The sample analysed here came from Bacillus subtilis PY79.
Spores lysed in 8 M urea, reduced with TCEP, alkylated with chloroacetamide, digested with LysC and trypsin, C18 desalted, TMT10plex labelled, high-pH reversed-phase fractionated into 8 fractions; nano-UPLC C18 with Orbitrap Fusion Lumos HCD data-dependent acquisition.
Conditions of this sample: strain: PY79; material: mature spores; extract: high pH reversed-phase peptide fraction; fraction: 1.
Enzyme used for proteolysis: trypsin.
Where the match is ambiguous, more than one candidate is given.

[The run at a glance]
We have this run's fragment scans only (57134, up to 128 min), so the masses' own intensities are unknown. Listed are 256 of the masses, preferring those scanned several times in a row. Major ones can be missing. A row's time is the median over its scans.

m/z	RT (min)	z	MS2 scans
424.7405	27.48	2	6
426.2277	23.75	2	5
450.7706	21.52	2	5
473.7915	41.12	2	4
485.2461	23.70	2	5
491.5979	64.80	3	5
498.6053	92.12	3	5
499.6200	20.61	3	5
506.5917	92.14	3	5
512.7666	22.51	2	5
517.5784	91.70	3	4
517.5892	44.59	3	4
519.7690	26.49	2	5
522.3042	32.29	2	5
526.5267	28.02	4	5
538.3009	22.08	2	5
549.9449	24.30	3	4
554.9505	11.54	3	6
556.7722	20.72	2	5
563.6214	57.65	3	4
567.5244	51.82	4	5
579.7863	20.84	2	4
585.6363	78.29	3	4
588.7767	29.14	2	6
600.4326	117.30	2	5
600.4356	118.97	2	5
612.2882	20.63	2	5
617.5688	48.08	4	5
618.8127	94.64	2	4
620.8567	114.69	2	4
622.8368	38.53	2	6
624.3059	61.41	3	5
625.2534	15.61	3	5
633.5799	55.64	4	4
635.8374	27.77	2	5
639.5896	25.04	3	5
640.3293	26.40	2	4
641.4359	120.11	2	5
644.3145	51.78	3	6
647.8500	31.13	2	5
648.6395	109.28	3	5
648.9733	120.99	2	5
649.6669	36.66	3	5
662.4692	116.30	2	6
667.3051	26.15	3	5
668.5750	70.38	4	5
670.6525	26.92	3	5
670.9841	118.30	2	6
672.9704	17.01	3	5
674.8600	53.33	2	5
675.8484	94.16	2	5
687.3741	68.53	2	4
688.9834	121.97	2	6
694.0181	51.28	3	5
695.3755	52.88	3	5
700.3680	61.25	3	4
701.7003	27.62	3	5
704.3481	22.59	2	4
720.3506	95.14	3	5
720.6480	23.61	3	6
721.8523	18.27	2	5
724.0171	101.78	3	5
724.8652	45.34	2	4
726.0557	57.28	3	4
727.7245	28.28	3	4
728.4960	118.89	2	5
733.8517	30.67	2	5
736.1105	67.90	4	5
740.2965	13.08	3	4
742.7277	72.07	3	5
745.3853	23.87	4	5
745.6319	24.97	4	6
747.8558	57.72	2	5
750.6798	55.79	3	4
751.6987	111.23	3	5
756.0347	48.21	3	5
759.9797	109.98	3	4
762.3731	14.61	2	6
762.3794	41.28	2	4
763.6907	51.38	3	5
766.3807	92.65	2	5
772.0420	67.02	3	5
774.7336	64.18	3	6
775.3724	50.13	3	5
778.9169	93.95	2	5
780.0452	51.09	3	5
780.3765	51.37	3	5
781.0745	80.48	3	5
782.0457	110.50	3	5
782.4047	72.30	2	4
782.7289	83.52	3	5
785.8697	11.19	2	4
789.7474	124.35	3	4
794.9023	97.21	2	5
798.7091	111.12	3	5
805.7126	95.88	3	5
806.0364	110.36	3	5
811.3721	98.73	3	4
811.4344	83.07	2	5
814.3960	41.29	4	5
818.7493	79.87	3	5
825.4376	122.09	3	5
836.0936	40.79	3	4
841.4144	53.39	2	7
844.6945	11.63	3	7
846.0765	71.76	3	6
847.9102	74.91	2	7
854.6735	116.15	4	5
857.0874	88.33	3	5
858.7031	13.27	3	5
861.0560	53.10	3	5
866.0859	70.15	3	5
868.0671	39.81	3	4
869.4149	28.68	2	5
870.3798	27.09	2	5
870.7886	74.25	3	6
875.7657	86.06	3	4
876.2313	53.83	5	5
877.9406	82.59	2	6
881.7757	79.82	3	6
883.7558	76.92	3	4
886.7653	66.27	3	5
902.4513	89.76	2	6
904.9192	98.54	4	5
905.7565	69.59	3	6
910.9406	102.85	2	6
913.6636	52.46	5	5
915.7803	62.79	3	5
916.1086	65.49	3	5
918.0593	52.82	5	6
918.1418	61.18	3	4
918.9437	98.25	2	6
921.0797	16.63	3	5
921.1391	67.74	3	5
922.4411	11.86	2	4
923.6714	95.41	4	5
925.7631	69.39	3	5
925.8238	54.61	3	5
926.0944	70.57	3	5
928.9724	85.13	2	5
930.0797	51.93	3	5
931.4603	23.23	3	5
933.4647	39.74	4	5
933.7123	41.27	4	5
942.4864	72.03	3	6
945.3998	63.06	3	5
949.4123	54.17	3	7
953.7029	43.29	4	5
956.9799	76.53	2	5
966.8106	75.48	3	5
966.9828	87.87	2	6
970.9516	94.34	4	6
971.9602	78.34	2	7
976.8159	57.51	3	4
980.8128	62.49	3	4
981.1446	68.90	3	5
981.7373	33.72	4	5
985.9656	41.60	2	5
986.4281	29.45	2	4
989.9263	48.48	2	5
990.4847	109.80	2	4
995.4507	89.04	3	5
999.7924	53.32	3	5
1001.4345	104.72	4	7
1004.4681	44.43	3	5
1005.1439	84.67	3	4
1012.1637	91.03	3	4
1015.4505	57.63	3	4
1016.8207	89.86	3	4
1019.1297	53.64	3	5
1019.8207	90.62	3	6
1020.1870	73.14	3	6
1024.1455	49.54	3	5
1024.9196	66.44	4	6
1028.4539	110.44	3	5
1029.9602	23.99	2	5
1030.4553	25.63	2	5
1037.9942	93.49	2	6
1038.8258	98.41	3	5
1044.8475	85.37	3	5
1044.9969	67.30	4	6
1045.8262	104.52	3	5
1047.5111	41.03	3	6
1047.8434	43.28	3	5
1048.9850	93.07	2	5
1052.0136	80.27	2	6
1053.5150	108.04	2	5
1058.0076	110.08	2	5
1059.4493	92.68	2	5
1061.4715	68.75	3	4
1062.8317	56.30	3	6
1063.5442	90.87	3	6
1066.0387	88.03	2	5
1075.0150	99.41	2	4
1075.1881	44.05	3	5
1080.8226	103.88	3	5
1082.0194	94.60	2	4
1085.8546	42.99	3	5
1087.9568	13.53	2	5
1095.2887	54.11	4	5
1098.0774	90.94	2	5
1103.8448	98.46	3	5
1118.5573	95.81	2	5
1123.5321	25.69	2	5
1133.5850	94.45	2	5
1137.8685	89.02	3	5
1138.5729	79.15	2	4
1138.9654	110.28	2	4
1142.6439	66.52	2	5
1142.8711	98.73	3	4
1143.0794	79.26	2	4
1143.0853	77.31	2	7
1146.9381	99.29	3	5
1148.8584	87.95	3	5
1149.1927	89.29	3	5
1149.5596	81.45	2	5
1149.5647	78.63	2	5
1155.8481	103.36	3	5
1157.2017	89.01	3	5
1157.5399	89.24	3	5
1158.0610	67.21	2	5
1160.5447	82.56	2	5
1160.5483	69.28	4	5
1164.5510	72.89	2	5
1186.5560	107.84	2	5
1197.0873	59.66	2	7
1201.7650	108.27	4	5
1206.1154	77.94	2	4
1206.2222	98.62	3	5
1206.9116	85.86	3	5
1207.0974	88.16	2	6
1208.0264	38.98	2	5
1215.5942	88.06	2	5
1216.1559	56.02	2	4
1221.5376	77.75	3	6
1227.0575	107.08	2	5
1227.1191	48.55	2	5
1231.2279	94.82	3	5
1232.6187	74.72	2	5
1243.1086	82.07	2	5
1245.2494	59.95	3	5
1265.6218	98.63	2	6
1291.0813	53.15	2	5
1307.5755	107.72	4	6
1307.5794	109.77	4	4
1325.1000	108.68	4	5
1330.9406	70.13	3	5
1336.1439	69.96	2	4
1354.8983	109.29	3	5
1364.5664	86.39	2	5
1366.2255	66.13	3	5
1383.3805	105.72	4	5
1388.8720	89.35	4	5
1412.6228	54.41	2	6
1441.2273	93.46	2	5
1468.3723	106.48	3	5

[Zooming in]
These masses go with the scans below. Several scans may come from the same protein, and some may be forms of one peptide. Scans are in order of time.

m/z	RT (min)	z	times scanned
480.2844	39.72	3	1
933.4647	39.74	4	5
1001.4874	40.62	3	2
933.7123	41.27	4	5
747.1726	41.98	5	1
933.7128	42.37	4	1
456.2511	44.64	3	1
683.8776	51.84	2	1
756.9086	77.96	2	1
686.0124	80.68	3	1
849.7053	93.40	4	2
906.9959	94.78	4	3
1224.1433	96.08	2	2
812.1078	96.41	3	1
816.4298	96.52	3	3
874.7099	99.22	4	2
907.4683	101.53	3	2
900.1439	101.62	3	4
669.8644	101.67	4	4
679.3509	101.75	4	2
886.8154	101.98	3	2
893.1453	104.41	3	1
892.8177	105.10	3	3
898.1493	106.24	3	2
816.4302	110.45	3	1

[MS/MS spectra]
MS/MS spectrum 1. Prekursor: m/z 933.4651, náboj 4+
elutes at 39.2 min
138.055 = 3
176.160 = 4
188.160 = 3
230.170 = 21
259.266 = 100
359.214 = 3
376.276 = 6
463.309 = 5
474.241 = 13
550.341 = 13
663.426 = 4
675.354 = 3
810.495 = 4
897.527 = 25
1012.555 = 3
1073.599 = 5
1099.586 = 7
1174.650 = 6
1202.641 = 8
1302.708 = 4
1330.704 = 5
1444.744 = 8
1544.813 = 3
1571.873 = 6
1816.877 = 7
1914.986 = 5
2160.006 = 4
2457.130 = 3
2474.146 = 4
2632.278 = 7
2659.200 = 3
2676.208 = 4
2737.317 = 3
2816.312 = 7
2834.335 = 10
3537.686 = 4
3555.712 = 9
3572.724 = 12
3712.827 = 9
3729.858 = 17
Peptide: (+229.16)-EDQK(+229.16)NEQNQEDNNDK(+229.16)DSN(+0.98)SFISSK(+229.16) - 0.99
Protein: Spore coat protein B (cotB, P07789)
Assignments:
376.276  y_1
463.309  y_2
550.341  y_3
663.426  y_4
810.495  y_5
897.527  y_6
1012.555  y_7
1099.586  y_8
1571.873  y_10
1914.986  y_13
359.214  b_1
474.241  b_2
1073.599  b_5
1202.641  b_6
1330.704  b_7
1444.744  b_8
1816.877  b_11
2160.006  b_14
2632.278  b_16
2834.335  b_18
2816.312  b_18-H2O
1174.650  a_6
1302.708  a_7
675.354  internal DK(+229.16)DS
230.170  whole tag

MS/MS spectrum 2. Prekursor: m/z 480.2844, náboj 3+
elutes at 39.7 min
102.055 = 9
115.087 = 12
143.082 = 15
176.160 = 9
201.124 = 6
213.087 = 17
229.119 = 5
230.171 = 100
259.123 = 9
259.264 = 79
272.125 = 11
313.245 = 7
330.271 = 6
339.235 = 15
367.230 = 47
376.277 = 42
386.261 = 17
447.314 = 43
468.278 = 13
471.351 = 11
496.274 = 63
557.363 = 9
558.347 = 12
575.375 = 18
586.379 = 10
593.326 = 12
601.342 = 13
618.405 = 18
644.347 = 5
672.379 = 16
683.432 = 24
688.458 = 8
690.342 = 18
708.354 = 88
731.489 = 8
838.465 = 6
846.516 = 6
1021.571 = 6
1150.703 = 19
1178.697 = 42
Peptide: (+229.16)-HEPDLK(+229.16)IE - 0.90
Protein: Spore coat protein B (cotB, P07789)
Assignments:
618.405  y_3
731.489  y_4
846.516  y_5
367.230  b_1
496.274  b_2
593.326  b_3
708.354  b_4
1178.697  b_6
690.342  b_4-H2O
339.235  a_1
468.278  a_2
1150.703  a_6
586.379  internal DLK(+229.16)
683.432  internal PDLK(+229.16)
102.055  immonium E
230.171  whole tag

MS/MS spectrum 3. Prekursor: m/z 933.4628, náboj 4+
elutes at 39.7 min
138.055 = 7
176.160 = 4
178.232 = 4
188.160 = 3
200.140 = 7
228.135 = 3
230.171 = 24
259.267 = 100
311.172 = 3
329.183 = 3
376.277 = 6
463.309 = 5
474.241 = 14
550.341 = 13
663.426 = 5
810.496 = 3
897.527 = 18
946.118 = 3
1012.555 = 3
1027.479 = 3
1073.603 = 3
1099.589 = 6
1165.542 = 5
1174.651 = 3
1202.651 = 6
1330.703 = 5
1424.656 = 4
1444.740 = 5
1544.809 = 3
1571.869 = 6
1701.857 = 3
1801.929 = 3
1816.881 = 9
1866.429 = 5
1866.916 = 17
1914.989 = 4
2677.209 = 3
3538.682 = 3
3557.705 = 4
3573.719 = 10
Same precursor as scan 1. Recurring here: that scan's y_3, y_4, y_5, y_6, y_7, y_8, y_10 and y_13.
Peptide: (+229.16)-EDQK(+229.16)NEQNQEDNNDK(+229.16)DSN(+0.98)SFISSK(+229.16) - 0.99
Protein: Spore coat protein B (cotB, P07789)
Assignments:
376.277  y_1
463.309  y_2
550.341  y_3
663.426  y_4
810.496  y_5
897.527  y_6
1012.555  y_7
1099.589  y_8
1571.869  y_10
1914.989  y_13
474.241  b_2
1073.603  b_5
1202.651  b_6
1330.703  b_7
1444.740  b_8
1701.857  b_10
1816.881  b_11
1174.651  a_6
230.171  whole tag

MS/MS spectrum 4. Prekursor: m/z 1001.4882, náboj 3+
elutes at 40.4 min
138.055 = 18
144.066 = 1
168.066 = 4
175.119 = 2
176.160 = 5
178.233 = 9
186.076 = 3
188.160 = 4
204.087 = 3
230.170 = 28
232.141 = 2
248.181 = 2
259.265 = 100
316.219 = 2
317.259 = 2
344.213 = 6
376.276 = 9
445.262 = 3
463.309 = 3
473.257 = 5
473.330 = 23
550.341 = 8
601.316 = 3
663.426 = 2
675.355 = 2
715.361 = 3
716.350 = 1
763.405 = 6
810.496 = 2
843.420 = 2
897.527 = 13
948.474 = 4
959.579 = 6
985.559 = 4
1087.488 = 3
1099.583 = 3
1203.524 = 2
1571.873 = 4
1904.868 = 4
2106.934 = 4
Relative to scan 3, the neutral mass is about 728.38 Da lighter. Recurring here: that scan's y_1, y_2, y_3, y_4, y_5, y_6, y_8 and y_10.
Peptide: (+229.16)-NEQNQEDN(+0.98)NDK(+229.16)DSN(+0.98)SFISSK(+229.16) - 0.55 or (+229.16)-NEQNQEDNN(+0.98)DK(+229.16)DSN(+0.98)SFISSK(+229.16) - 0.45
The peaks do not settle the modification site.
Protein: Spore coat protein B (cotB, P07789)
Assignments (best match):
376.276  y_1
463.309  y_2
550.341  y_3
663.426  y_4
810.496  y_5
897.527  y_6
1099.583  y_8
1571.873  y_10
344.213  b_1
473.257  b_2
601.316  b_3
715.361  b_4
843.420  b_5
1087.488  b_7
316.219  a_1
445.262  a_2
675.355  internal DK(+229.16)DS
230.170  whole tag

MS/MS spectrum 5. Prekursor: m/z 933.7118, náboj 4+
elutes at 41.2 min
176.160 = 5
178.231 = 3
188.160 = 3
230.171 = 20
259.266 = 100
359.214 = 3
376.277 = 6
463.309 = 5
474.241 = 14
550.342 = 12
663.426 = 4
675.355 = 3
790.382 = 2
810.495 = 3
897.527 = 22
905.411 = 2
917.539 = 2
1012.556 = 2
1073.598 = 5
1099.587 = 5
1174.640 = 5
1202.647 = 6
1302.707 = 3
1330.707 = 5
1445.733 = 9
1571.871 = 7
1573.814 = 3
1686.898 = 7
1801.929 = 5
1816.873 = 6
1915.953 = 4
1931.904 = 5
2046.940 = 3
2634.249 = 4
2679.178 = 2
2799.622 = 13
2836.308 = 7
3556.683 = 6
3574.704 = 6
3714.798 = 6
Against scan 1, the neutral mass is about 0.99 Da heavier. Shared peaks include scan 1's y_2, y_3, y_4, y_5, y_6, y_7, y_8 and y_10. Moved by the same mass: scan 1's b_8 to 1445.733.
Peptide: (+229.16)-EDQK(+229.16)NEQN(+0.98)QEDNNDK(+229.16)DSN(+0.98)SFISSK(+229.16) - 0.50 or (+229.16)-EDQK(+229.16)NEQNQEDN(+0.98)NDK(+229.16)DSN(+0.98)SFISSK(+229.16) - 0.25 or (+229.16)-EDQK(+229.16)NEQNQEDNN(+0.98)DK(+229.16)DSN(+0.98)SFISSK(+229.16) - 0.15
The peaks do not settle the modification site.
Protein: Spore coat protein B (cotB, P07789)
Assignments (best match):
376.277  y_1
463.309  y_2
550.342  y_3
663.426  y_4
810.495  y_5
897.527  y_6
1012.556  y_7
1099.587  y_8
1571.871  y_10
1686.898  y_11
359.214  b_1
474.241  b_2
1073.598  b_5
1202.647  b_6
1330.707  b_7
1445.733  b_8
1931.904  b_12
1302.707  a_7
675.355  internal DK(+229.16)DS
230.171  whole tag

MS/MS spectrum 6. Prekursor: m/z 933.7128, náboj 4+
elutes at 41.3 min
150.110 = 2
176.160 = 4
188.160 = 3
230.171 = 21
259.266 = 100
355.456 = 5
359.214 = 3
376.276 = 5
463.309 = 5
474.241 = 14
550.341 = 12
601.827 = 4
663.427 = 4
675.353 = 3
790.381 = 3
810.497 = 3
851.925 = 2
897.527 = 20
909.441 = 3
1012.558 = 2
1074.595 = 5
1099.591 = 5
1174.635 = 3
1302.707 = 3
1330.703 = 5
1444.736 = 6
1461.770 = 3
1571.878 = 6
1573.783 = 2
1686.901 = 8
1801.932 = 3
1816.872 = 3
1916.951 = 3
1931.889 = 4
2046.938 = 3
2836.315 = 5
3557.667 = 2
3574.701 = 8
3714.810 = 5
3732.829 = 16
Peptide: (+229.16)-EDQK(+229.16)NEQNQ(+0.98)EDNNDK(+229.16)DSN(+0.98)SFISSK(+229.16) - 0.35 or (+229.16)-EDQK(+229.16)NEQN(+0.98)QEDNNDK(+229.16)DSN(+0.98)SFISSK(+229.16) - 0.30 or (+229.16)-EDQK(+229.16)NEQNQEDNN(+0.98)DK(+229.16)DSN(+0.98)SFISSK(+229.16) - 0.20 or (+229.16)-EDQK(+229.16)NEQNQEDN(+0.98)NDK(+229.16)DSN(+0.98)SFISSK(+229.16) - 0.10
The peaks do not settle the modification site.
Protein: Spore coat protein B (cotB, P07789)
Assignments (best match):
376.276  y_1
463.309  y_2
550.341  y_3
663.427  y_4
810.497  y_5
897.527  y_6
1012.558  y_7
1099.591  y_8
1571.878  y_10
1686.901  y_11
359.214  b_1
474.241  b_2
601.827  b_6²⁺
1330.703  b_7
1444.736  b_8
1573.783  b_9
851.925  b_10²⁺
909.441  b_11²⁺
1931.889  b_12
1302.707  a_7
675.353  internal DK(+229.16)DS
230.171  whole tag

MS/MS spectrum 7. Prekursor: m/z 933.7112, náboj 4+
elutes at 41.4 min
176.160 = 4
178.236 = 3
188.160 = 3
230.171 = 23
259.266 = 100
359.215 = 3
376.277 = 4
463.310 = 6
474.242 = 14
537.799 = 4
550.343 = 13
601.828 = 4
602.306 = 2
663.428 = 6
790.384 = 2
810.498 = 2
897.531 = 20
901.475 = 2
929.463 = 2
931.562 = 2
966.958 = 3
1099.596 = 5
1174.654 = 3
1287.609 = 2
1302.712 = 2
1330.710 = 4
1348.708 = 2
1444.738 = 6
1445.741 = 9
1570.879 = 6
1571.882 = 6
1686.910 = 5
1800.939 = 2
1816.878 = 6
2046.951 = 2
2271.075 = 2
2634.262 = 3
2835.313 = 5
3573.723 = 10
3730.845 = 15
Compared with scan 1, the neutral mass is about 0.98 Da heavier. The peaks in common include scan 1's y_1, y_2, y_3, y_4, y_5, y_6, y_8 and y_10. Moved by the same mass: scan 1's b_18 to 2835.313.
Peptide: (+229.16)-EDQK(+229.16)NEQNQEDNN(+0.98)DK(+229.16)DSN(+0.98)SFISSK(+229.16) - 0.70 or (+229.16)-EDQK(+229.16)NEQNQEDN(+0.98)NDK(+229.16)DSN(+0.98)SFISSK(+229.16) - 0.20 or (+229.16)-EDQK(+229.16)NEQN(+0.98)QEDNNDK(+229.16)DSN(+0.98)SFISSK(+229.16) - 0.05
The peaks do not settle the modification site.
Protein: Spore coat protein B (cotB, P07789)
Assignments (best match):
376.277  y_1
463.310  y_2
550.343  y_3
663.428  y_4
810.498  y_5
897.531  y_6
1099.596  y_8
1571.882  y_10
1686.910  y_11
901.475  y_12²⁺
359.215  b_1
474.242  b_2
602.306  b_3
601.828  b_6²⁺
1330.710  b_7
1444.738  b_8
1816.878  b_11
2835.313  b_18
2271.075  y_16-NH3
1302.712  a_7
929.463  prec-NH3⁴⁺
230.171  whole tag
1445.741  b_8 M+1

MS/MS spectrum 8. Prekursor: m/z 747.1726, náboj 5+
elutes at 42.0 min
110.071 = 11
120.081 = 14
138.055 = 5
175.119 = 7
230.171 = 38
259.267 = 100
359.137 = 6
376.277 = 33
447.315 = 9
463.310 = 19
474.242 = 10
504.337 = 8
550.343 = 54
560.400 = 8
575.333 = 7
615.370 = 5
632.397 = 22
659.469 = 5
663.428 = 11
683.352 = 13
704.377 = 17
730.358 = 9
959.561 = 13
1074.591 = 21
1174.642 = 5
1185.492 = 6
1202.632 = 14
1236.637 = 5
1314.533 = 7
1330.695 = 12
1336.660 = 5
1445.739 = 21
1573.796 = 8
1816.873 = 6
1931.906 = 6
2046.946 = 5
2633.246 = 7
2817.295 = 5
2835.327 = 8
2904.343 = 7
Peptide: (+229.16)-EDQK(+229.16)NEQN(+0.98)QEDNN(+0.98)DK(+229.16)DSNSFISSK(+229.16) - 0.30 or (+229.16)-EDQK(+229.16)NEQN(+0.98)QEDNNDK(+229.16)DSN(+0.98)SFISSK(+229.16) - 0.20 or (+229.16)-EDQK(+229.16)NEQN(+0.98)QEDN(+0.98)NDK(+229.16)DSNSFISSK(+229.16) - 0.10 or (+229.16)-EDQK(+229.16)N(+0.98)EQNQEDNN(+0.98)DK(+229.16)DSNSFISSK(+229.16) - 0.10
The peaks do not settle the modification site.
Protein: Spore coat protein B (cotB, P07789), if the peptide is right
Assignments (best match):
376.277  y_1
463.310  y_2
550.343  y_3
663.428  y_4
474.242  b_2
959.561  b_4
1445.739  b_8
1573.796  b_9
1931.906  b_12
2046.946  b_13
2835.327  b_18
2817.295  b_18-H2O
2904.343  b_19-H2O
120.081  immonium F
230.171  whole tag

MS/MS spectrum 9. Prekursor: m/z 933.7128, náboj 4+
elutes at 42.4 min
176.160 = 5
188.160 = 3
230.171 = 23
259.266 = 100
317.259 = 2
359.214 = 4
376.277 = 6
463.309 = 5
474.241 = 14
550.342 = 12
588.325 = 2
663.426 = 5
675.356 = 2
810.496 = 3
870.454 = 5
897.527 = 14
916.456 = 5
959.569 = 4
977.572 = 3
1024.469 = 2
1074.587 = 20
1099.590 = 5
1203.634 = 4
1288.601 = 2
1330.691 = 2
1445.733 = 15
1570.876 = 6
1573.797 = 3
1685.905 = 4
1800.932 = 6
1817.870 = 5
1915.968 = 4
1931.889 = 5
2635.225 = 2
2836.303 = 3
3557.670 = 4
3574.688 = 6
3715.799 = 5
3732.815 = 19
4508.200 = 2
Relative to scan 1, this peptide measures about 0.99 Da heavier. The peaks in common include that scan's b_2, y_1, y_2, y_3, y_4, y_5, y_6 and y_8. Moved by the same mass: that scan's b_5 to 1074.587, b_6 to 1203.634, b_8 to 1445.733, b_11 to 1817.870.
Peptide: (+229.16)-EDQK(+229.16)N(+0.98)EQNQEDNNDK(+229.16)DSN(+0.98)SFISSK(+229.16) - 0.85 or (+229.16)-EDQK(+229.16)N(+0.98)EQNQEDNN(+0.98)DK(+229.16)DSNSFISSK(+229.16) - 0.05
The peaks do not settle the modification site.
Protein: Spore coat protein B (cotB, P07789)
Assignments (best match):
376.277  y_1
463.309  y_2
550.342  y_3
663.426  y_4
810.496  y_5
897.527  y_6
1099.590  y_8
1800.932  y_12
359.214  b_1
474.241  b_2
1074.587  b_5
1203.634  b_6
1445.733  b_8
1573.797  b_9
1817.870  b_11
1931.889  b_12
588.325  internal DK(+229.16)D
675.356  internal DK(+229.16)DS
230.171  whole tag

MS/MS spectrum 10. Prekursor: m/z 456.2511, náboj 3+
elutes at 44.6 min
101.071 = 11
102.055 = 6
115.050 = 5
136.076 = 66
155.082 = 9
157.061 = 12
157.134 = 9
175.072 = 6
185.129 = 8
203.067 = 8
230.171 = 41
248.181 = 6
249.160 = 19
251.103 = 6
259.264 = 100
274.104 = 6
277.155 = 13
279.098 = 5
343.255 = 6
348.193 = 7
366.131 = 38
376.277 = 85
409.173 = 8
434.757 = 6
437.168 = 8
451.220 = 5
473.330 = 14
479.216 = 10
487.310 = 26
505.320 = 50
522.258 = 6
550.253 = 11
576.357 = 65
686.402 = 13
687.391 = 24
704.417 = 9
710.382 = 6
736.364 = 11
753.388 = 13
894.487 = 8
Peptide: SDYIALQAEK(+229.16) - 0.99
Protein: Spore coat protein B (cotB, P07789)
Assignments:
376.277  y_1
505.320  y_2
576.357  y_3
704.417  y_4
203.067  b_2
366.131  b_3
479.216  b_4
550.253  b_5
487.310  y_2-H2O
686.402  y_4-H2O
687.391  y_4-NH3
175.072  a_2
451.220  a_4
522.258  a_5
157.134  internal IA-CO
185.129  internal IA
249.160  internal YI-CO
251.103  internal DY-CO
277.155  internal YI
279.098  internal DY
348.193  internal YIA
101.071  immonium Q
102.055  immonium E
136.076  immonium Y
230.171  whole tag

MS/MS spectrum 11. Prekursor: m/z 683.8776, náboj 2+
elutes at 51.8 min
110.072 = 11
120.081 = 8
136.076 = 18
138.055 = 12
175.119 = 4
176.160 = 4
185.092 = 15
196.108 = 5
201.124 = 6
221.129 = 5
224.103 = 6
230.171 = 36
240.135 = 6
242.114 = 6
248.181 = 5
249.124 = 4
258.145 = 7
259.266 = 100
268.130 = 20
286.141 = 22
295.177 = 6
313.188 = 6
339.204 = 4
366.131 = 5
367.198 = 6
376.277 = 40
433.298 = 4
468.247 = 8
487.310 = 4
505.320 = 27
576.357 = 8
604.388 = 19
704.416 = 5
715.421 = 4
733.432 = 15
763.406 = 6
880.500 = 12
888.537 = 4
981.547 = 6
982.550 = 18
Same neutral mass as scan 10, in a different charge state, but 7 min later. The peaks in common include that scan's b_3, y_1, y_2, y_3 and y_4.
Peptide: SDYIALQAEK(+229.16) - 0.99
Protein: Spore coat protein B (cotB, P07789)
Assignments:
376.277  y_1
505.320  y_2
576.357  y_3
704.416  y_4
888.537  y_6
366.131  b_3
487.310  y_2-H2O
313.188  internal ALQ
136.076  immonium Y
230.171  whole tag

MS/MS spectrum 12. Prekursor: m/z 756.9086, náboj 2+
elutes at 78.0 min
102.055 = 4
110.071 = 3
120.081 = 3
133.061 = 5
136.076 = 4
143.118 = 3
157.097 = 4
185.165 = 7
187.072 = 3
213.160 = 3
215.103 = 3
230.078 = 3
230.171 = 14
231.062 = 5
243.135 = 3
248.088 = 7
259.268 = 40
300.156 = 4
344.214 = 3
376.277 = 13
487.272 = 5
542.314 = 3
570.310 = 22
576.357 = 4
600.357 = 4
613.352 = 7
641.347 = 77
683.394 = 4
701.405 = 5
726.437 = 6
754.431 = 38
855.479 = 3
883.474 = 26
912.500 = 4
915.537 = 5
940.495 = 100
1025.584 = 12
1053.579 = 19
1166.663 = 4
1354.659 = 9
Peptide: (+229.16)-GGPEAIEGILVDN - 0.99
Protein: Spore coat protein B (cotB, P07789)
Assignments:
133.061  y_1
248.088  y_2
344.214  b_2
570.310  b_4
641.347  b_5
754.431  b_6
883.474  b_7
940.495  b_8
1053.579  b_9
1166.663  b_10
230.078  y_2-H2O
231.062  y_2-NH3
542.314  a_4
613.352  a_5
726.437  a_6
855.479  a_7
912.500  a_8
1025.584  a_9
185.165  internal LV-CO
187.072  internal EG
213.160  internal LV
215.103  internal VD
243.135  internal IE
300.156  internal IEG
102.055  immonium E
230.171  whole tag

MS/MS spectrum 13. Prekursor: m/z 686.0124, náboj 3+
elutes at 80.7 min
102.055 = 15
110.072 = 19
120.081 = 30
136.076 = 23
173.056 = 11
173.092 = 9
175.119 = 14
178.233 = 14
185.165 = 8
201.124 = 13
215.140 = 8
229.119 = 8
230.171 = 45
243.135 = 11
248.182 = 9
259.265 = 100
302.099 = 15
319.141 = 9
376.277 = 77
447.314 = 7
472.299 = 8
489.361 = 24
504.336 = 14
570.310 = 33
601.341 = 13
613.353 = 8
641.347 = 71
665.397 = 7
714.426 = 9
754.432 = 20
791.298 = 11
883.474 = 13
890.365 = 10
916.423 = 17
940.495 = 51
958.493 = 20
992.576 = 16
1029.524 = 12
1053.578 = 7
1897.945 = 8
Compared with scan 12, this peptide measures about 543.21 Da heavier. Recurring here: scan 12's b_4, b_5, b_6, b_7, b_8 and b_9. Shifted by that mass: scan 12's y_2 to 791.298 (y_7 here).
Peptide: (+229.16)-GGPEAIEGILVDNADGHY - 0.99
Protein: Spore coat protein B (cotB, P07789)
Assignments:
319.141  y_2
791.298  y_7
890.365  y_8
570.310  b_4
641.347  b_5
754.432  b_6
883.474  b_7
940.495  b_8
1053.578  b_9
613.353  a_5
102.055  immonium E
110.072  immonium H
136.076  immonium Y
230.171  whole tag

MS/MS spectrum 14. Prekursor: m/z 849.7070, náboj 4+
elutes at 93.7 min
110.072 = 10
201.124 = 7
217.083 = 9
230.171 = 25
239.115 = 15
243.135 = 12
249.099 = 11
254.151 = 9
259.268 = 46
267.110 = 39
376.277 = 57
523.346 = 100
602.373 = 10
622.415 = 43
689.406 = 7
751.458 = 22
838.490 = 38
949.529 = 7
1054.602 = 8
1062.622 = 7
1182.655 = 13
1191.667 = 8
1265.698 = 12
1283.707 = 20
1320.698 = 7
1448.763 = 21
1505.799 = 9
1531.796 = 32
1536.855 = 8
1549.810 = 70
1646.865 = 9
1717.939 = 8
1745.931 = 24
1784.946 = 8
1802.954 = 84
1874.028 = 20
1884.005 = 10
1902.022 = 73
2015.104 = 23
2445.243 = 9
Peptide: HEPDLK(+229.16)IEEQTPVGVLEADDLSEVFK(+229.16) - 0.99
Protein: Spore coat protein B (cotB, P07789)
Assignments:
376.277  y_1
523.346  y_2
622.415  y_3
751.458  y_4
838.490  y_5
267.110  b_2
949.529  b_6
1062.622  b_7
1191.667  b_8
1320.698  b_9
1448.763  b_10
1549.810  b_11
1646.865  b_12
1745.931  b_13
1802.954  b_14
1902.022  b_15
2015.104  b_16
2445.243  b_20
249.099  b_2-H2O
1531.796  b_11-H2O
1784.946  b_14-H2O
1884.005  b_15-H2O
239.115  a_2
1717.939  a_13
1874.028  a_15
201.124  internal LS
217.083  internal SE
243.135  internal IE
254.151  internal PVG
110.072  immonium H
230.171  whole tag

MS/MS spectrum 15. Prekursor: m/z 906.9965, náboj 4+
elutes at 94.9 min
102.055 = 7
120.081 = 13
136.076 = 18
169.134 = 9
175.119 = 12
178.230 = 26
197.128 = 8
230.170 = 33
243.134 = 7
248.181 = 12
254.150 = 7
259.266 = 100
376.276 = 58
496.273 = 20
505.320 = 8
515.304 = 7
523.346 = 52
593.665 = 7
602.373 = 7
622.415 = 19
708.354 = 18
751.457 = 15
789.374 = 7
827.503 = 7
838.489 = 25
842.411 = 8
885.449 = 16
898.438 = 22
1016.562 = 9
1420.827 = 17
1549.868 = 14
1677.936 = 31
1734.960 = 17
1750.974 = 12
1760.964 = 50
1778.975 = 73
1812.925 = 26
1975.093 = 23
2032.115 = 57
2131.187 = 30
Relative to scan 14, this peptide measures about 229.16 Da heavier. Recurring here: scan 14's y_1, y_2, y_3, y_4 and y_5. Shifted by that mass: scan 14's b_2 to 496.273, b_8 to 1420.827, b_9 to 1549.868, b_10 to 1677.936, b_11 to 1778.975.
Peptide: (+229.16)-HEPDLK(+229.16)IEEQTPVGVLEADDLSEVFK(+229.16) - 0.99
Protein: Spore coat protein B (cotB, P07789)
Assignments:
376.276  y_1
523.346  y_2
622.415  y_3
751.457  y_4
838.489  y_5
496.273  b_2
708.354  b_4
1420.827  b_8
1549.868  b_9
1677.936  b_10
1778.975  b_11
593.665  b_11³⁺
1975.093  b_13
2032.115  b_14
1016.562  b_14²⁺
2131.187  b_15
1760.964  b_11-H2O
1750.974  a_11
169.134  internal PV-CO
197.128  internal PV
243.134  internal IE
254.150  internal PVG
102.055  immonium E
120.081  immonium F
230.170  whole tag

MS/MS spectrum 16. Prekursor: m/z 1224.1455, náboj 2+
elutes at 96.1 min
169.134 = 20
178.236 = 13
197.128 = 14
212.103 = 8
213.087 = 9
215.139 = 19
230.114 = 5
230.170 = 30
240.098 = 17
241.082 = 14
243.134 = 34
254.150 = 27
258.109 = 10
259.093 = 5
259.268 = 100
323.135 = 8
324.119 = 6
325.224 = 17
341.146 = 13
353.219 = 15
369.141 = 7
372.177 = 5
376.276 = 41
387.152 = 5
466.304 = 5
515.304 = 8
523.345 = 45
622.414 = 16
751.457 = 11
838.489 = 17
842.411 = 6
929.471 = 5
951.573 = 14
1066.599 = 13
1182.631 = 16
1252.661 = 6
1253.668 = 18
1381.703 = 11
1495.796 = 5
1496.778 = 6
Compared with scan 14, the neutral mass is about 948.52 Da lighter. The peaks in common include that scan's y_1, y_2, y_3, y_4 and y_5. Shifted by that mass: scan 14's b_9 to 372.177 (b_3 here).
Peptide: IEEQTPVGVLEADDLSEVFK(+229.16) - 0.99
Protein: Spore coat protein B (cotB, P07789)
Assignments:
376.276  y_1
523.345  y_2
622.414  y_3
751.457  y_4
838.489  y_5
951.573  y_6
1252.661  y_9
243.134  b_2
372.177  b_3
215.139  a_2
254.150  internal PVG
353.219  internal PVGV
369.141  internal EEQ-H2O
387.152  internal EEQ
466.304  internal PVGVL
230.170  whole tag

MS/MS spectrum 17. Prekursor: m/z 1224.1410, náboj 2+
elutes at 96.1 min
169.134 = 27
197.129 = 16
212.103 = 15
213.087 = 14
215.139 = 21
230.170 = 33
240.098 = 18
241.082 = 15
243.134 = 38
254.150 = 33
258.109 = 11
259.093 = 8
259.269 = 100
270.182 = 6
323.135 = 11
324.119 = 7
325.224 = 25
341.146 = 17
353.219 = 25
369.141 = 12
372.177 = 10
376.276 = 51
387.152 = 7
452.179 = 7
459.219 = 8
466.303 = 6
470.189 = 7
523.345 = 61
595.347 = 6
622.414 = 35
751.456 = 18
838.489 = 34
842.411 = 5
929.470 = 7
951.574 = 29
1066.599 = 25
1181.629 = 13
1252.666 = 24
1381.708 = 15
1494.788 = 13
Same precursor as scan 16 and at about the same time. Shared peaks include that scan's b_3, y_1, y_2, y_3, y_4, y_5, y_6 and y_9.
Peptide: IEEQTPVGVLEADDLSEVFK(+229.16) - 0.99
Protein: Spore coat protein B (cotB, P07789)
Assignments:
376.276  y_1
523.345  y_2
622.414  y_3
751.456  y_4
838.489  y_5
951.574  y_6
1181.629  y_8
1252.666  y_9
1494.788  y_11
243.134  b_2
372.177  b_3
215.139  a_2
169.134  internal PV-CO
197.129  internal PV
240.098  internal EQ-H2O
241.082  internal EE-H2O
254.150  internal PVG
258.109  internal EQ
259.093  internal EE
270.182  internal GVL
353.219  internal PVGV
369.141  internal EEQ-H2O
387.152  internal EEQ
466.303  internal PVGVL
595.347  internal PVGVLE
230.170  whole tag

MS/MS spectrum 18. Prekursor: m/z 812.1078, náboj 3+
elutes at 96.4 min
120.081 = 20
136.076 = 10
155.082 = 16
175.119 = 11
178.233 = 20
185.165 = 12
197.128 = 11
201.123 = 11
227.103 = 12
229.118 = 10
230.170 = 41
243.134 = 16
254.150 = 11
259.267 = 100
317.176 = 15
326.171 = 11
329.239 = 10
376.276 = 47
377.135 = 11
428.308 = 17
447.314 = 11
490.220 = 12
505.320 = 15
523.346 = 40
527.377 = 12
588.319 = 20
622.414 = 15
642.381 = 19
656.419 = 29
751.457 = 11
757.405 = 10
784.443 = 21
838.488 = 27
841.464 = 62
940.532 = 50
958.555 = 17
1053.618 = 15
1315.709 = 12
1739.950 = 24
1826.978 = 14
Relative to scan 17, the neutral mass is about 12.97 Da lighter. The peaks in common include scan 17's y_1, y_2, y_3, y_4 and y_5.
Peptide: (+229.16)-EQTPVGVLEADDLSEVFK(+229.16) - 0.99
Protein: Spore coat protein B (cotB, P07789)
Assignments:
376.276  y_1
523.346  y_2
622.414  y_3
751.457  y_4
838.488  y_5
588.319  b_3
784.443  b_5
841.464  b_6
940.532  b_7
1053.618  b_8
254.150  internal PVG
120.081  immonium F
230.170  whole tag

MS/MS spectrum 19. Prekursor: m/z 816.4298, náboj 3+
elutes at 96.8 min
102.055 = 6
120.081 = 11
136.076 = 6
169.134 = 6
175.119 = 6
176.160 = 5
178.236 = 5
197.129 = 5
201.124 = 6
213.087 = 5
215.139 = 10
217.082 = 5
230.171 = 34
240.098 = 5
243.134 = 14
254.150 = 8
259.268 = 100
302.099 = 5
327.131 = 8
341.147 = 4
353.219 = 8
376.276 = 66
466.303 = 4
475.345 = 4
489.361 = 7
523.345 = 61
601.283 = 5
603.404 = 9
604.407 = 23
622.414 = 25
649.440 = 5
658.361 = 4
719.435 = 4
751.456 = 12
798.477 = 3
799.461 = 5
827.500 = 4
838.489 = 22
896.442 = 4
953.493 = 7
Same neutral mass as scan 17, at another charge. Recurring here: that scan's b_2, y_1, y_2, y_3, y_4 and y_5.
Peptide: IEEQTPVGVLEADDLSEVFK(+229.16) - 0.90
Protein: Spore coat protein B (cotB, P07789)
Assignments:
376.276  y_1
523.345  y_2
622.414  y_3
751.456  y_4
838.489  y_5
243.134  b_2
601.283  b_5
953.493  b_9
604.407  y_3-H2O
215.139  a_2
169.134  internal PV-CO
197.129  internal PV
201.124  internal LS
217.082  internal SE
254.150  internal PVG
302.099  internal ADD
353.219  internal PVGV
466.303  internal PVGVL
102.055  immonium E
120.081  immonium F
230.171  whole tag

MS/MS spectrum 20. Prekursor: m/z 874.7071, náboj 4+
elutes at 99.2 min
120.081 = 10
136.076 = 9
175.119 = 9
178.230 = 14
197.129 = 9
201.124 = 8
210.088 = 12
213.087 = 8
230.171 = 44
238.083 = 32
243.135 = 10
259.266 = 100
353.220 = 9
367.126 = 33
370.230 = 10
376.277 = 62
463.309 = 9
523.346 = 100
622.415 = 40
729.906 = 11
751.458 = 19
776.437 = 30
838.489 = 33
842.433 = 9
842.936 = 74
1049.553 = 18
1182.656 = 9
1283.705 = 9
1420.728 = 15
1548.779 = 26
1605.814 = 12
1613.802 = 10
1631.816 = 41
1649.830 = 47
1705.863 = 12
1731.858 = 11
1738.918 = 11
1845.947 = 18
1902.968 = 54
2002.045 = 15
Peptide: (+229.16)-HEPDLK(+100.02)IEEQTPVGVLEADDLSEVFK(+229.16) - 0.40
Protein: Spore coat protein B (cotB, P07789), if the peptide is right
Assignments:
376.277  y_1
523.346  y_2
622.415  y_3
751.458  y_4
838.489  y_5
1049.553  b_6
1420.728  b_9
1548.779  b_10
1649.830  b_11
1845.947  b_13
1902.968  b_14
2002.045  b_15
1631.816  b_11-H2O
197.129  internal PV
201.124  internal LS
213.087  internal PD
243.135  internal IE
353.220  internal PVGV
120.081  immonium F
230.171  whole tag

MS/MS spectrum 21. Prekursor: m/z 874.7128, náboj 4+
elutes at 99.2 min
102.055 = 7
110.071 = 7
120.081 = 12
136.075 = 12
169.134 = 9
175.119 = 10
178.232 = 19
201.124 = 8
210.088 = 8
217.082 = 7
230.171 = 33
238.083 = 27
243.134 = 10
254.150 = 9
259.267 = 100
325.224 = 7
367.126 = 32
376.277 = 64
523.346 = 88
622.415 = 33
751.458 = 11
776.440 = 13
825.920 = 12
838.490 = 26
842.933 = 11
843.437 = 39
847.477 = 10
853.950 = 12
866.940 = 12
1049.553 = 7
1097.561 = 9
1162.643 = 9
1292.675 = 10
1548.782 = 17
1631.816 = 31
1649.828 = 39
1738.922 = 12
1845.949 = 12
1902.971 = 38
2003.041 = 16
Peptide: (+229.16)-HEPDLK(+100.02)IEEQTPVGVLEADDLSEVFK(+229.16) - 0.40
Protein: Spore coat protein B (cotB, P07789), if the peptide is right
Assignments:
376.277  y_1
523.346  y_2
622.415  y_3
751.458  y_4
838.490  y_5
1049.553  b_6
1162.643  b_7
1548.782  b_10
1649.828  b_11
1845.949  b_13
1902.971  b_14
1631.816  b_11-H2O
201.124  internal LS
217.082  internal SE
243.134  internal IE
254.150  internal PVG
102.055  immonium E
110.071  immonium H
120.081  immonium F
230.171  whole tag

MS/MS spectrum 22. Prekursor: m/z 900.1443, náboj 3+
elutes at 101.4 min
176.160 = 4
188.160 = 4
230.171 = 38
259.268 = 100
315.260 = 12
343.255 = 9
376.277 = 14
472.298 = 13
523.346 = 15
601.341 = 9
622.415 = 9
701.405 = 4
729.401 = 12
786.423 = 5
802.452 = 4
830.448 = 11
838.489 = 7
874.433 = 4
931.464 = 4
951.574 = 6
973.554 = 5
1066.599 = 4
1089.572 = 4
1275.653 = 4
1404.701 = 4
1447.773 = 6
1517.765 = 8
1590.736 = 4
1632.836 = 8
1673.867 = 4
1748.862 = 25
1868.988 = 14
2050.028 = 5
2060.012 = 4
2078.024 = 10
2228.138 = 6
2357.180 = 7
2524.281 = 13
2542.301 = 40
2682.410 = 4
Relative to scan 16, the neutral mass is about 251.13 Da heavier. Shared peaks include that scan's y_1, y_2, y_3, y_5 and y_6.
Peptide: (+229.16)-IEEQTPVGVLEADDLSEVFK(+229.16), carrying a sodium ion in place of a proton (+21.982 Da) at an undetermined site - 0.90
Protein: Spore coat protein B (cotB, P07789)
Assignments:
376.277  y_1
523.346  y_2
622.415  y_3
838.489  y_5
951.574  y_6
1066.599  y_7
1868.988  y_15
343.255  b_1
472.298  b_2
601.341  b_3
729.401  b_4
830.448  b_5
1632.836  b_13
2060.012  b_17-NH3
315.260  a_1
701.405  a_4
802.452  a_5
230.171  whole tag

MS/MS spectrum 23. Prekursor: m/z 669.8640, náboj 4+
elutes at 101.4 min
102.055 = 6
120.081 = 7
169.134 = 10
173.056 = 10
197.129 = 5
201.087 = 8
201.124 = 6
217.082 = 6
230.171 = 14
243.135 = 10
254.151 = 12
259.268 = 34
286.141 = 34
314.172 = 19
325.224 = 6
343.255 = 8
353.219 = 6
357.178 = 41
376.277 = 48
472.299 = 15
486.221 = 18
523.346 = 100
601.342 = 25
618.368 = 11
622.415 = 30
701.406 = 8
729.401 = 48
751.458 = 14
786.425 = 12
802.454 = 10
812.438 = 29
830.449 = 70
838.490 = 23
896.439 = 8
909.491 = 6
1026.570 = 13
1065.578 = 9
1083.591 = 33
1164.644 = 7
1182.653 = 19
Against scan 16, this peptide measures about 229.15 Da heavier. The peaks in common include that scan's y_1, y_2, y_3, y_4 and y_5. Shifted by that mass: scan 16's b_3 to 601.342.
Peptide: (+229.16)-IEEQTPVGVLEADDLSEVFK(+229.16) - 0.99
Protein: Spore coat protein B (cotB, P07789)
Assignments:
376.277  y_1
523.346  y_2
622.415  y_3
751.458  y_4
838.490  y_5
343.255  b_1
472.299  b_2
601.342  b_3
729.401  b_4
830.449  b_5
1026.570  b_7
1083.591  b_8
1182.653  b_9
812.438  b_5-H2O
909.491  b_6-H2O
1065.578  b_8-H2O
1164.644  b_9-H2O
701.406  a_4
802.454  a_5
169.134  internal PV-CO
197.129  internal PV
201.087  internal EA
201.124  internal LS
217.082  internal SE
243.135  internal LE
254.151  internal PVG
314.172  internal LEA
353.219  internal PVGV
102.055  immonium E
120.081  immonium F
230.171  whole tag

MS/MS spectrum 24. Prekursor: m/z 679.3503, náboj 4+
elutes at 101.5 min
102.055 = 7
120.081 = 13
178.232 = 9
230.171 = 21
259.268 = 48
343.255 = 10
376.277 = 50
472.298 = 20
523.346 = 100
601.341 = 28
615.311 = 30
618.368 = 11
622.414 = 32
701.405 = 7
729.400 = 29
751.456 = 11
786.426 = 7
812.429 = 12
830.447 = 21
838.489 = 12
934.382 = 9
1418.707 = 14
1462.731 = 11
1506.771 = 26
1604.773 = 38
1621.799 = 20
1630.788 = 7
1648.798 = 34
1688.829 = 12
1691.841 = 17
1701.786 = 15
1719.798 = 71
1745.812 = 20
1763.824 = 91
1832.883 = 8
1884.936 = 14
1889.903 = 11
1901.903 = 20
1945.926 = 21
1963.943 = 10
Relative to scan 23, this peptide measures about 37.95 Da heavier. The peaks in common include scan 23's b_3, b_4, b_5, y_1, y_2, y_3, y_4 and y_5.
Peptide: (+229.16)-IEEQTPVGVLEADDLSEVFK(+229.16) + a calcium ion in place of two protons (+37.947 Da) (site open) - 0.90
Protein: Spore coat protein B (cotB, P07789)
Assignments:
376.277  y_1
523.346  y_2
622.414  y_3
751.456  y_4
838.489  y_5
1688.829  y_13
1884.936  y_15
343.255  b_1
472.298  b_2
601.341  b_3
729.400  b_4
830.447  b_5
1462.731  b_11
1648.798  b_13
1763.824  b_14
1963.943  b_16
812.429  b_5-H2O
1630.788  b_13-H2O
1745.812  b_14-H2O
1945.926  b_16-H2O
701.405  a_4
102.055  immonium E
120.081  immonium F
230.171  whole tag

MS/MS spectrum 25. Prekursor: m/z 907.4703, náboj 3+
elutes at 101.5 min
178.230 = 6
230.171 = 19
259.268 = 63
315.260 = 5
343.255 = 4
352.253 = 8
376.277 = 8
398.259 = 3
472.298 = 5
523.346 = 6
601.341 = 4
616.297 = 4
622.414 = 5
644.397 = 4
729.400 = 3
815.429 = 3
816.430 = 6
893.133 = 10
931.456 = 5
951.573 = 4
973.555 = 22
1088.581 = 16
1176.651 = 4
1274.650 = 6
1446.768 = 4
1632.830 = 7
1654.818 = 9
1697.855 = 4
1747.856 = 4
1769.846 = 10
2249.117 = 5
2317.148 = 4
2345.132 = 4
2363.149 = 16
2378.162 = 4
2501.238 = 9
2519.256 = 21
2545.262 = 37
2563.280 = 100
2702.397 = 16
Peptide: (+229.16)-IEGQT(+79.97)PSGVLEADYLSEVFK(+229.16) - 0.55 or (+229.16)-IEGQTPSGVLEADY(+79.97)LSEVFK(+229.16) - 0.10
The peaks do not settle the modification site.
Protein: a variant or close relative of Spore coat protein B (cotB, P07789), if the peptide is right
Assignments (best match):
376.277  y_1
523.346  y_2
622.414  y_3
951.573  y_6
2249.117  y_18
2378.162  y_19
343.255  b_1
472.298  b_2
2345.132  b_19
315.260  a_1
230.171  whole tag

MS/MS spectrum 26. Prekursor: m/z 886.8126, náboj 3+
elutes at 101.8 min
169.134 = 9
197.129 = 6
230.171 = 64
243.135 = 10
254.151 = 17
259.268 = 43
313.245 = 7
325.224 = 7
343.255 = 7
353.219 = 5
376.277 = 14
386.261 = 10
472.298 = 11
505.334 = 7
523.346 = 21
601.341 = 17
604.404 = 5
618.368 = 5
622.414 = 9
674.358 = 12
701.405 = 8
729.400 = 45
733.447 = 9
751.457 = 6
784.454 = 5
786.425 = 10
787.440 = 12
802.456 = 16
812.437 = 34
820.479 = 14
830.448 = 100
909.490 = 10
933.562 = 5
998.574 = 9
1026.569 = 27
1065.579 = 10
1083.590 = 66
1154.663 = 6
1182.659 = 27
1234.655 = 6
Relative to scan 23, the neutral mass is about 18.01 Da lighter. The peaks in common include scan 23's b_5, b_7, b_8, b_9, y_1, y_2, y_3 and y_4. Moved by the same mass: scan 23's y_5 to 820.479.
Peptide: (+229.16)-IEEQTPVGVLEADDLS(-18.01)EVFK(+229.16) - 0.60 or (+229.16)-IEEQTPVGVLEADDLSE(-18.01)VFK(+229.16) - 0.25
The peaks do not settle the modification site.
Protein: Spore coat protein B (cotB, P07789)
Assignments (best match):
376.277  y_1
523.346  y_2
622.414  y_3
751.457  y_4
820.479  y_5
933.562  y_6
1234.655  y_9
343.255  b_1
472.298  b_2
601.341  b_3
729.400  b_4
830.448  b_5
1026.569  b_7
1083.590  b_8
1182.659  b_9
505.334  y_2-H2O
604.404  y_3-H2O
733.447  y_4-H2O
812.437  b_5-H2O
909.490  b_6-H2O
1065.579  b_8-H2O
701.405  a_4
802.456  a_5
998.574  a_7
1154.663  a_9
169.134  internal PV-CO
197.129  internal PV
243.135  internal LE
254.151  internal PVG
353.219  internal PVGV
230.171  whole tag

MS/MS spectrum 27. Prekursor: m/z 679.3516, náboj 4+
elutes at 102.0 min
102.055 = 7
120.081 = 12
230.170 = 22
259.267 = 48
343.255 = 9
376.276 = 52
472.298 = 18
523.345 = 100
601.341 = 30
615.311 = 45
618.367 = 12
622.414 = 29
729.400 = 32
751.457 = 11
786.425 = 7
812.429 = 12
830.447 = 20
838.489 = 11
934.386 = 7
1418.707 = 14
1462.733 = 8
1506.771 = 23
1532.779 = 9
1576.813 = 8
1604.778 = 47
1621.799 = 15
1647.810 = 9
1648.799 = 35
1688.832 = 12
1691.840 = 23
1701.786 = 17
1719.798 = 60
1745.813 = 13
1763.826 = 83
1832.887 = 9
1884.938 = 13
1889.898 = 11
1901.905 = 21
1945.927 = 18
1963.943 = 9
Same precursor as scan 24. Recurring here: that scan's b_16, y_1, y_2, y_3, y_4, y_5, y_13 and y_15.
Peptide: (+229.16)-IEEQTPVGVLEADDLSEVFK(+229.16) plus a calcium ion in place of two protons (+37.947 Da), site not determined - 0.90
Protein: Spore coat protein B (cotB, P07789)
Assignments:
376.276  y_1
523.345  y_2
622.414  y_3
751.457  y_4
838.489  y_5
1688.832  y_13
1884.938  y_15
343.255  b_1
472.298  b_2
601.341  b_3
729.400  b_4
830.447  b_5
1462.733  b_11
1648.799  b_13
1763.826  b_14
1963.943  b_16
1745.813  b_14-H2O
1945.927  b_16-H2O
102.055  immonium E
120.081  immonium F
230.170  whole tag

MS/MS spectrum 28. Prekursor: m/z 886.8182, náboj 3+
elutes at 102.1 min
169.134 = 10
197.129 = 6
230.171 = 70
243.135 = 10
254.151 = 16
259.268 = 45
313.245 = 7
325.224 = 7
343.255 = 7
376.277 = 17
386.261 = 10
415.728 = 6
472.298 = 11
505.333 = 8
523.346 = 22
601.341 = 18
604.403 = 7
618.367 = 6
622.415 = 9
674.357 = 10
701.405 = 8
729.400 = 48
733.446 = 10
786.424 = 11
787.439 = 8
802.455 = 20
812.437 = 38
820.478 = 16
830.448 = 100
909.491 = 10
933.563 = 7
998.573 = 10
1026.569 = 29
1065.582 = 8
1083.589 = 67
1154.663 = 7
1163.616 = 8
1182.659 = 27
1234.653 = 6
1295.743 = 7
Relative to scan 23, the neutral mass is about 17.99 Da lighter. The peaks in common include that scan's b_4, b_5, b_7, b_8, b_9, y_1, y_2 and y_3. Moved by the same mass: that scan's y_4 to 733.446, y_5 to 820.478.
Peptide: (+229.16)-IEEQTPVGVLEADDLSE(-18.01)VFK(+229.16) - 0.80 or (+229.16)-IEEQTPVGVLEADDLS(-18.01)EVFK(+229.16) - 0.10
The peaks do not settle the modification site.
Protein: Spore coat protein B (cotB, P07789)
Assignments (best match):
376.277  y_1
523.346  y_2
622.415  y_3
733.446  y_4
820.478  y_5
933.563  y_6
1163.616  y_8
1234.653  y_9
343.255  b_1
472.298  b_2
601.341  b_3
729.400  b_4
830.448  b_5
1026.569  b_7
1083.589  b_8
1182.659  b_9
1295.743  b_10
505.333  y_2-H2O
604.403  y_3-H2O
812.437  b_5-H2O
909.491  b_6-H2O
1065.582  b_8-H2O
701.405  a_4
802.455  a_5
998.573  a_7
1154.663  a_9
169.134  internal PV-CO
197.129  internal PV
243.135  internal LE
254.151  internal PVG
230.171  whole tag

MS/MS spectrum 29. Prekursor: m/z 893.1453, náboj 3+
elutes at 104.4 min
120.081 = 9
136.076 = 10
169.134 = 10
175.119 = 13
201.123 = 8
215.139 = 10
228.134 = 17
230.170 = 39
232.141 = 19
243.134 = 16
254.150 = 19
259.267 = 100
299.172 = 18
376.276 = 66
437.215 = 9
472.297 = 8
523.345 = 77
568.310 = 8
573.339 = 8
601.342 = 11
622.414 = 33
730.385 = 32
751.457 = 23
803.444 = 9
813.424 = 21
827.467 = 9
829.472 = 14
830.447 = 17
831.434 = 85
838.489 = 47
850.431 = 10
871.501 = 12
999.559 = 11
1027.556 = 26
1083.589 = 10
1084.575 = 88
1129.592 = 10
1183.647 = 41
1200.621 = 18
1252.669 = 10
Compared with scan 23, this peptide measures about 0.99 Da heavier. Recurring here: scan 23's b_2, b_3, y_1, y_2, y_3, y_4 and y_5. Moved by the same mass: scan 23's b_4 to 730.385, b_5 to 831.434, b_7 to 1027.556, b_8 to 1084.575, b_9 to 1183.647.
Peptide: (+229.16)-IEEQ(+0.98)TPVGVLEADDLSEVFK(+229.16) - 0.99
Protein: Spore coat protein B (cotB, P07789)
Assignments:
376.276  y_1
523.345  y_2
622.414  y_3
751.457  y_4
838.489  y_5
1252.669  y_9
472.297  b_2
601.342  b_3
730.385  b_4
831.434  b_5
1027.556  b_7
1084.575  b_8
1183.647  b_9
813.424  b_5-H2O
999.559  a_7
201.123  internal LS
215.139  internal LE-CO
243.134  internal LE
254.150  internal PVG
120.081  immonium F
230.170  whole tag

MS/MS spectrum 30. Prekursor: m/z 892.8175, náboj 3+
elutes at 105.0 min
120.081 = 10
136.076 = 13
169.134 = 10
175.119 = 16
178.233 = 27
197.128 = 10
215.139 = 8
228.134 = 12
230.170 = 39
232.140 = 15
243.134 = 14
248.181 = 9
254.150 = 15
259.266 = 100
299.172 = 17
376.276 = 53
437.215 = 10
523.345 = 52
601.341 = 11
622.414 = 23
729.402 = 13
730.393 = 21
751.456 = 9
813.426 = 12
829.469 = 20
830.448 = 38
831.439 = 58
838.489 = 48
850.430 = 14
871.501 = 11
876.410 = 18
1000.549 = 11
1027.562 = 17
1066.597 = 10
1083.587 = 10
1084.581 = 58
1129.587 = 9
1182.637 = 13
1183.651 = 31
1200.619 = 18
Same neutral mass as scan 23, in a different charge state, but 4 min later. Shared peaks include scan 23's b_4, b_5, b_8, y_1, y_2, y_3, y_4 and y_5.
Peptide: (+229.16)-IEEQTPVGVLEADDLSEVFK(+229.16) - 0.99
Protein: Spore coat protein B (cotB, P07789)
Assignments:
376.276  y_1
523.345  y_2
622.414  y_3
751.456  y_4
838.489  y_5
1066.597  y_7
601.341  b_3
729.402  b_4
830.448  b_5
1083.587  b_8
813.426  b_5-NH3
254.150  internal PVG
120.081  immonium F
230.170  whole tag

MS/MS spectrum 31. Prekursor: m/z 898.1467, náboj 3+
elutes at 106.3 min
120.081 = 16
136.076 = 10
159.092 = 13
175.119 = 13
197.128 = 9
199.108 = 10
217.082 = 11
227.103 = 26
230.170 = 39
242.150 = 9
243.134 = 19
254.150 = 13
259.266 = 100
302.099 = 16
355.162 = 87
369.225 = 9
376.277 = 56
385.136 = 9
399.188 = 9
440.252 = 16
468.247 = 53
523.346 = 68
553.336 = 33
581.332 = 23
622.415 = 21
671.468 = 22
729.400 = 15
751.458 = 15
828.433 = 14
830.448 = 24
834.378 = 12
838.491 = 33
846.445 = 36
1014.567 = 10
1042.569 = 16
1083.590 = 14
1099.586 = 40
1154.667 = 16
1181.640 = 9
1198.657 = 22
Peptide: none found

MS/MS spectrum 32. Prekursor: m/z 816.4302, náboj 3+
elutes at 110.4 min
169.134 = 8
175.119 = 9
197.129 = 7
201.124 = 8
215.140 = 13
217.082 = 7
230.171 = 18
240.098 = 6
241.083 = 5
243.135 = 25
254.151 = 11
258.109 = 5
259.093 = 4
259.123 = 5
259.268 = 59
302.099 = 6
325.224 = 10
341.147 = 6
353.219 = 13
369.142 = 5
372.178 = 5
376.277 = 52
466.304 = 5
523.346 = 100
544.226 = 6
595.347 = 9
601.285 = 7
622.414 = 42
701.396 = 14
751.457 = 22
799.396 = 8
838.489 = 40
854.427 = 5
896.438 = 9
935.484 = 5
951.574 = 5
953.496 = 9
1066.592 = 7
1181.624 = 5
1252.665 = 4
The same precursor as scan 19, but 14 min later. Shared peaks include scan 19's b_2, b_5, b_9, y_1, y_2, y_3, y_4 and y_5.
Peptide: IEEQTPVGVLEADDLSEVFK(+229.16) - 0.99
Protein: Spore coat protein B (cotB, P07789)
Assignments:
376.277  y_1
523.346  y_2
622.414  y_3
751.457  y_4
838.489  y_5
951.574  y_6
1181.624  y_8
1252.665  y_9
243.135  b_2
372.178  b_3
601.285  b_5
854.427  b_8
953.496  b_9
935.484  b_9-H2O
215.140  a_2
169.134  internal PV-CO
197.129  internal PV
201.124  internal LS
217.082  internal SE
240.098  internal EQ-H2O
241.083  internal EE-H2O
254.151  internal PVG
258.109  internal EQ
259.093  internal EE
302.099  internal ADD
353.219  internal PVGV
466.304  internal PVGVL
595.347  internal PVGVLE
230.171  whole tag

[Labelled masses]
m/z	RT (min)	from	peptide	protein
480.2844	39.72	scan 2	(+229.16)-HEPDLK(+229.16)IE	cotB
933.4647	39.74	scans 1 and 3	(+229.16)-EDQK(+229.16)NEQNQEDNNDK(+229.16)DSN(+0.98)SFISSK(+229.16)	cotB
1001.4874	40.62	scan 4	(+229.16)-NEQNQEDN(+0.98)NDK(+229.16)DSN(+0.98)SFISSK(+229.16) (site uncertain)	cotB
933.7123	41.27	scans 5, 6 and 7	(+229.16)-EDQK(+229.16)NEQNQEDNN(+0.98)DK(+229.16)DSN(+0.98)SFISSK(+229.16) (site uncertain)	cotB
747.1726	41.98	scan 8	(+229.16)-EDQK(+229.16)NEQN(+0.98)QEDNN(+0.98)DK(+229.16)DSNSFISSK(+229.16) (only a guess)	cotB, if the peptide is right
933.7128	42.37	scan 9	(+229.16)-EDQK(+229.16)N(+0.98)EQNQEDNNDK(+229.16)DSN(+0.98)SFISSK(+229.16) (site uncertain)	cotB
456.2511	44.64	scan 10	SDYIALQAEK(+229.16)	cotB
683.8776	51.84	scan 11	SDYIALQAEK(+229.16)	cotB
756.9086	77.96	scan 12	(+229.16)-GGPEAIEGILVDN	cotB
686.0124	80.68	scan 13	(+229.16)-GGPEAIEGILVDNADGHY	cotB
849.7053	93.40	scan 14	HEPDLK(+229.16)IEEQTPVGVLEADDLSEVFK(+229.16)	cotB
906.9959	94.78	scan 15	(+229.16)-HEPDLK(+229.16)IEEQTPVGVLEADDLSEVFK(+229.16)	cotB
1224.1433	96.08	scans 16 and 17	IEEQTPVGVLEADDLSEVFK(+229.16)	cotB
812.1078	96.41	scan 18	(+229.16)-EQTPVGVLEADDLSEVFK(+229.16)	cotB
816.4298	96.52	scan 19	IEEQTPVGVLEADDLSEVFK(+229.16)	cotB
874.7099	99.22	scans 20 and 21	(+229.16)-HEPDLK(+100.02)IEEQTPVGVLEADDLSEVFK(+229.16) (only a guess)	cotB, if the peptide is right
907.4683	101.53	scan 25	(+229.16)-IEGQT(+79.97)PSGVLEADYLSEVFK(+229.16) (uncertain)	a variant or close relative of cotB, if the peptide is right
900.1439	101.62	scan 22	(+229.16)-IEEQTPVGVLEADDLSEVFK(+229.16) plus a sodium ion in place of a proton (+21.982 Da), site not determined	cotB
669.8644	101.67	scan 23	(+229.16)-IEEQTPVGVLEADDLSEVFK(+229.16)	cotB
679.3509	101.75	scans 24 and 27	(+229.16)-IEEQTPVGVLEADDLSEVFK(+229.16) with a calcium ion in place of two protons (+37.947 Da); the site is not settled	cotB
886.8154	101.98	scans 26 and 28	(+229.16)-IEEQTPVGVLEADDLSE(-18.01)VFK(+229.16) (site uncertain)	cotB
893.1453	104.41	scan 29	(+229.16)-IEEQ(+0.98)TPVGVLEADDLSEVFK(+229.16)	cotB
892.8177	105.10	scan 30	(+229.16)-IEEQTPVGVLEADDLSEVFK(+229.16)	cotB
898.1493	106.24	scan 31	unknown	-
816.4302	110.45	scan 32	IEEQTPVGVLEADDLSEVFK(+229.16)	cotB

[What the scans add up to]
- Scans 1, 2, 3, 4, 5, 6, 7, 9, 10, 11, 12, 13, 14, 15, 16, 17, 18, 19, 22, 23, 24, 26, 27, 28, 29, 30 and 32: 9 peptides of Spore coat protein B (cotB, P07789). These scans cover residues 47-56, 148-173, 185-202 and 232-255 of its 380 residues. Scans 8, 20, 21 and 25 may belong here too.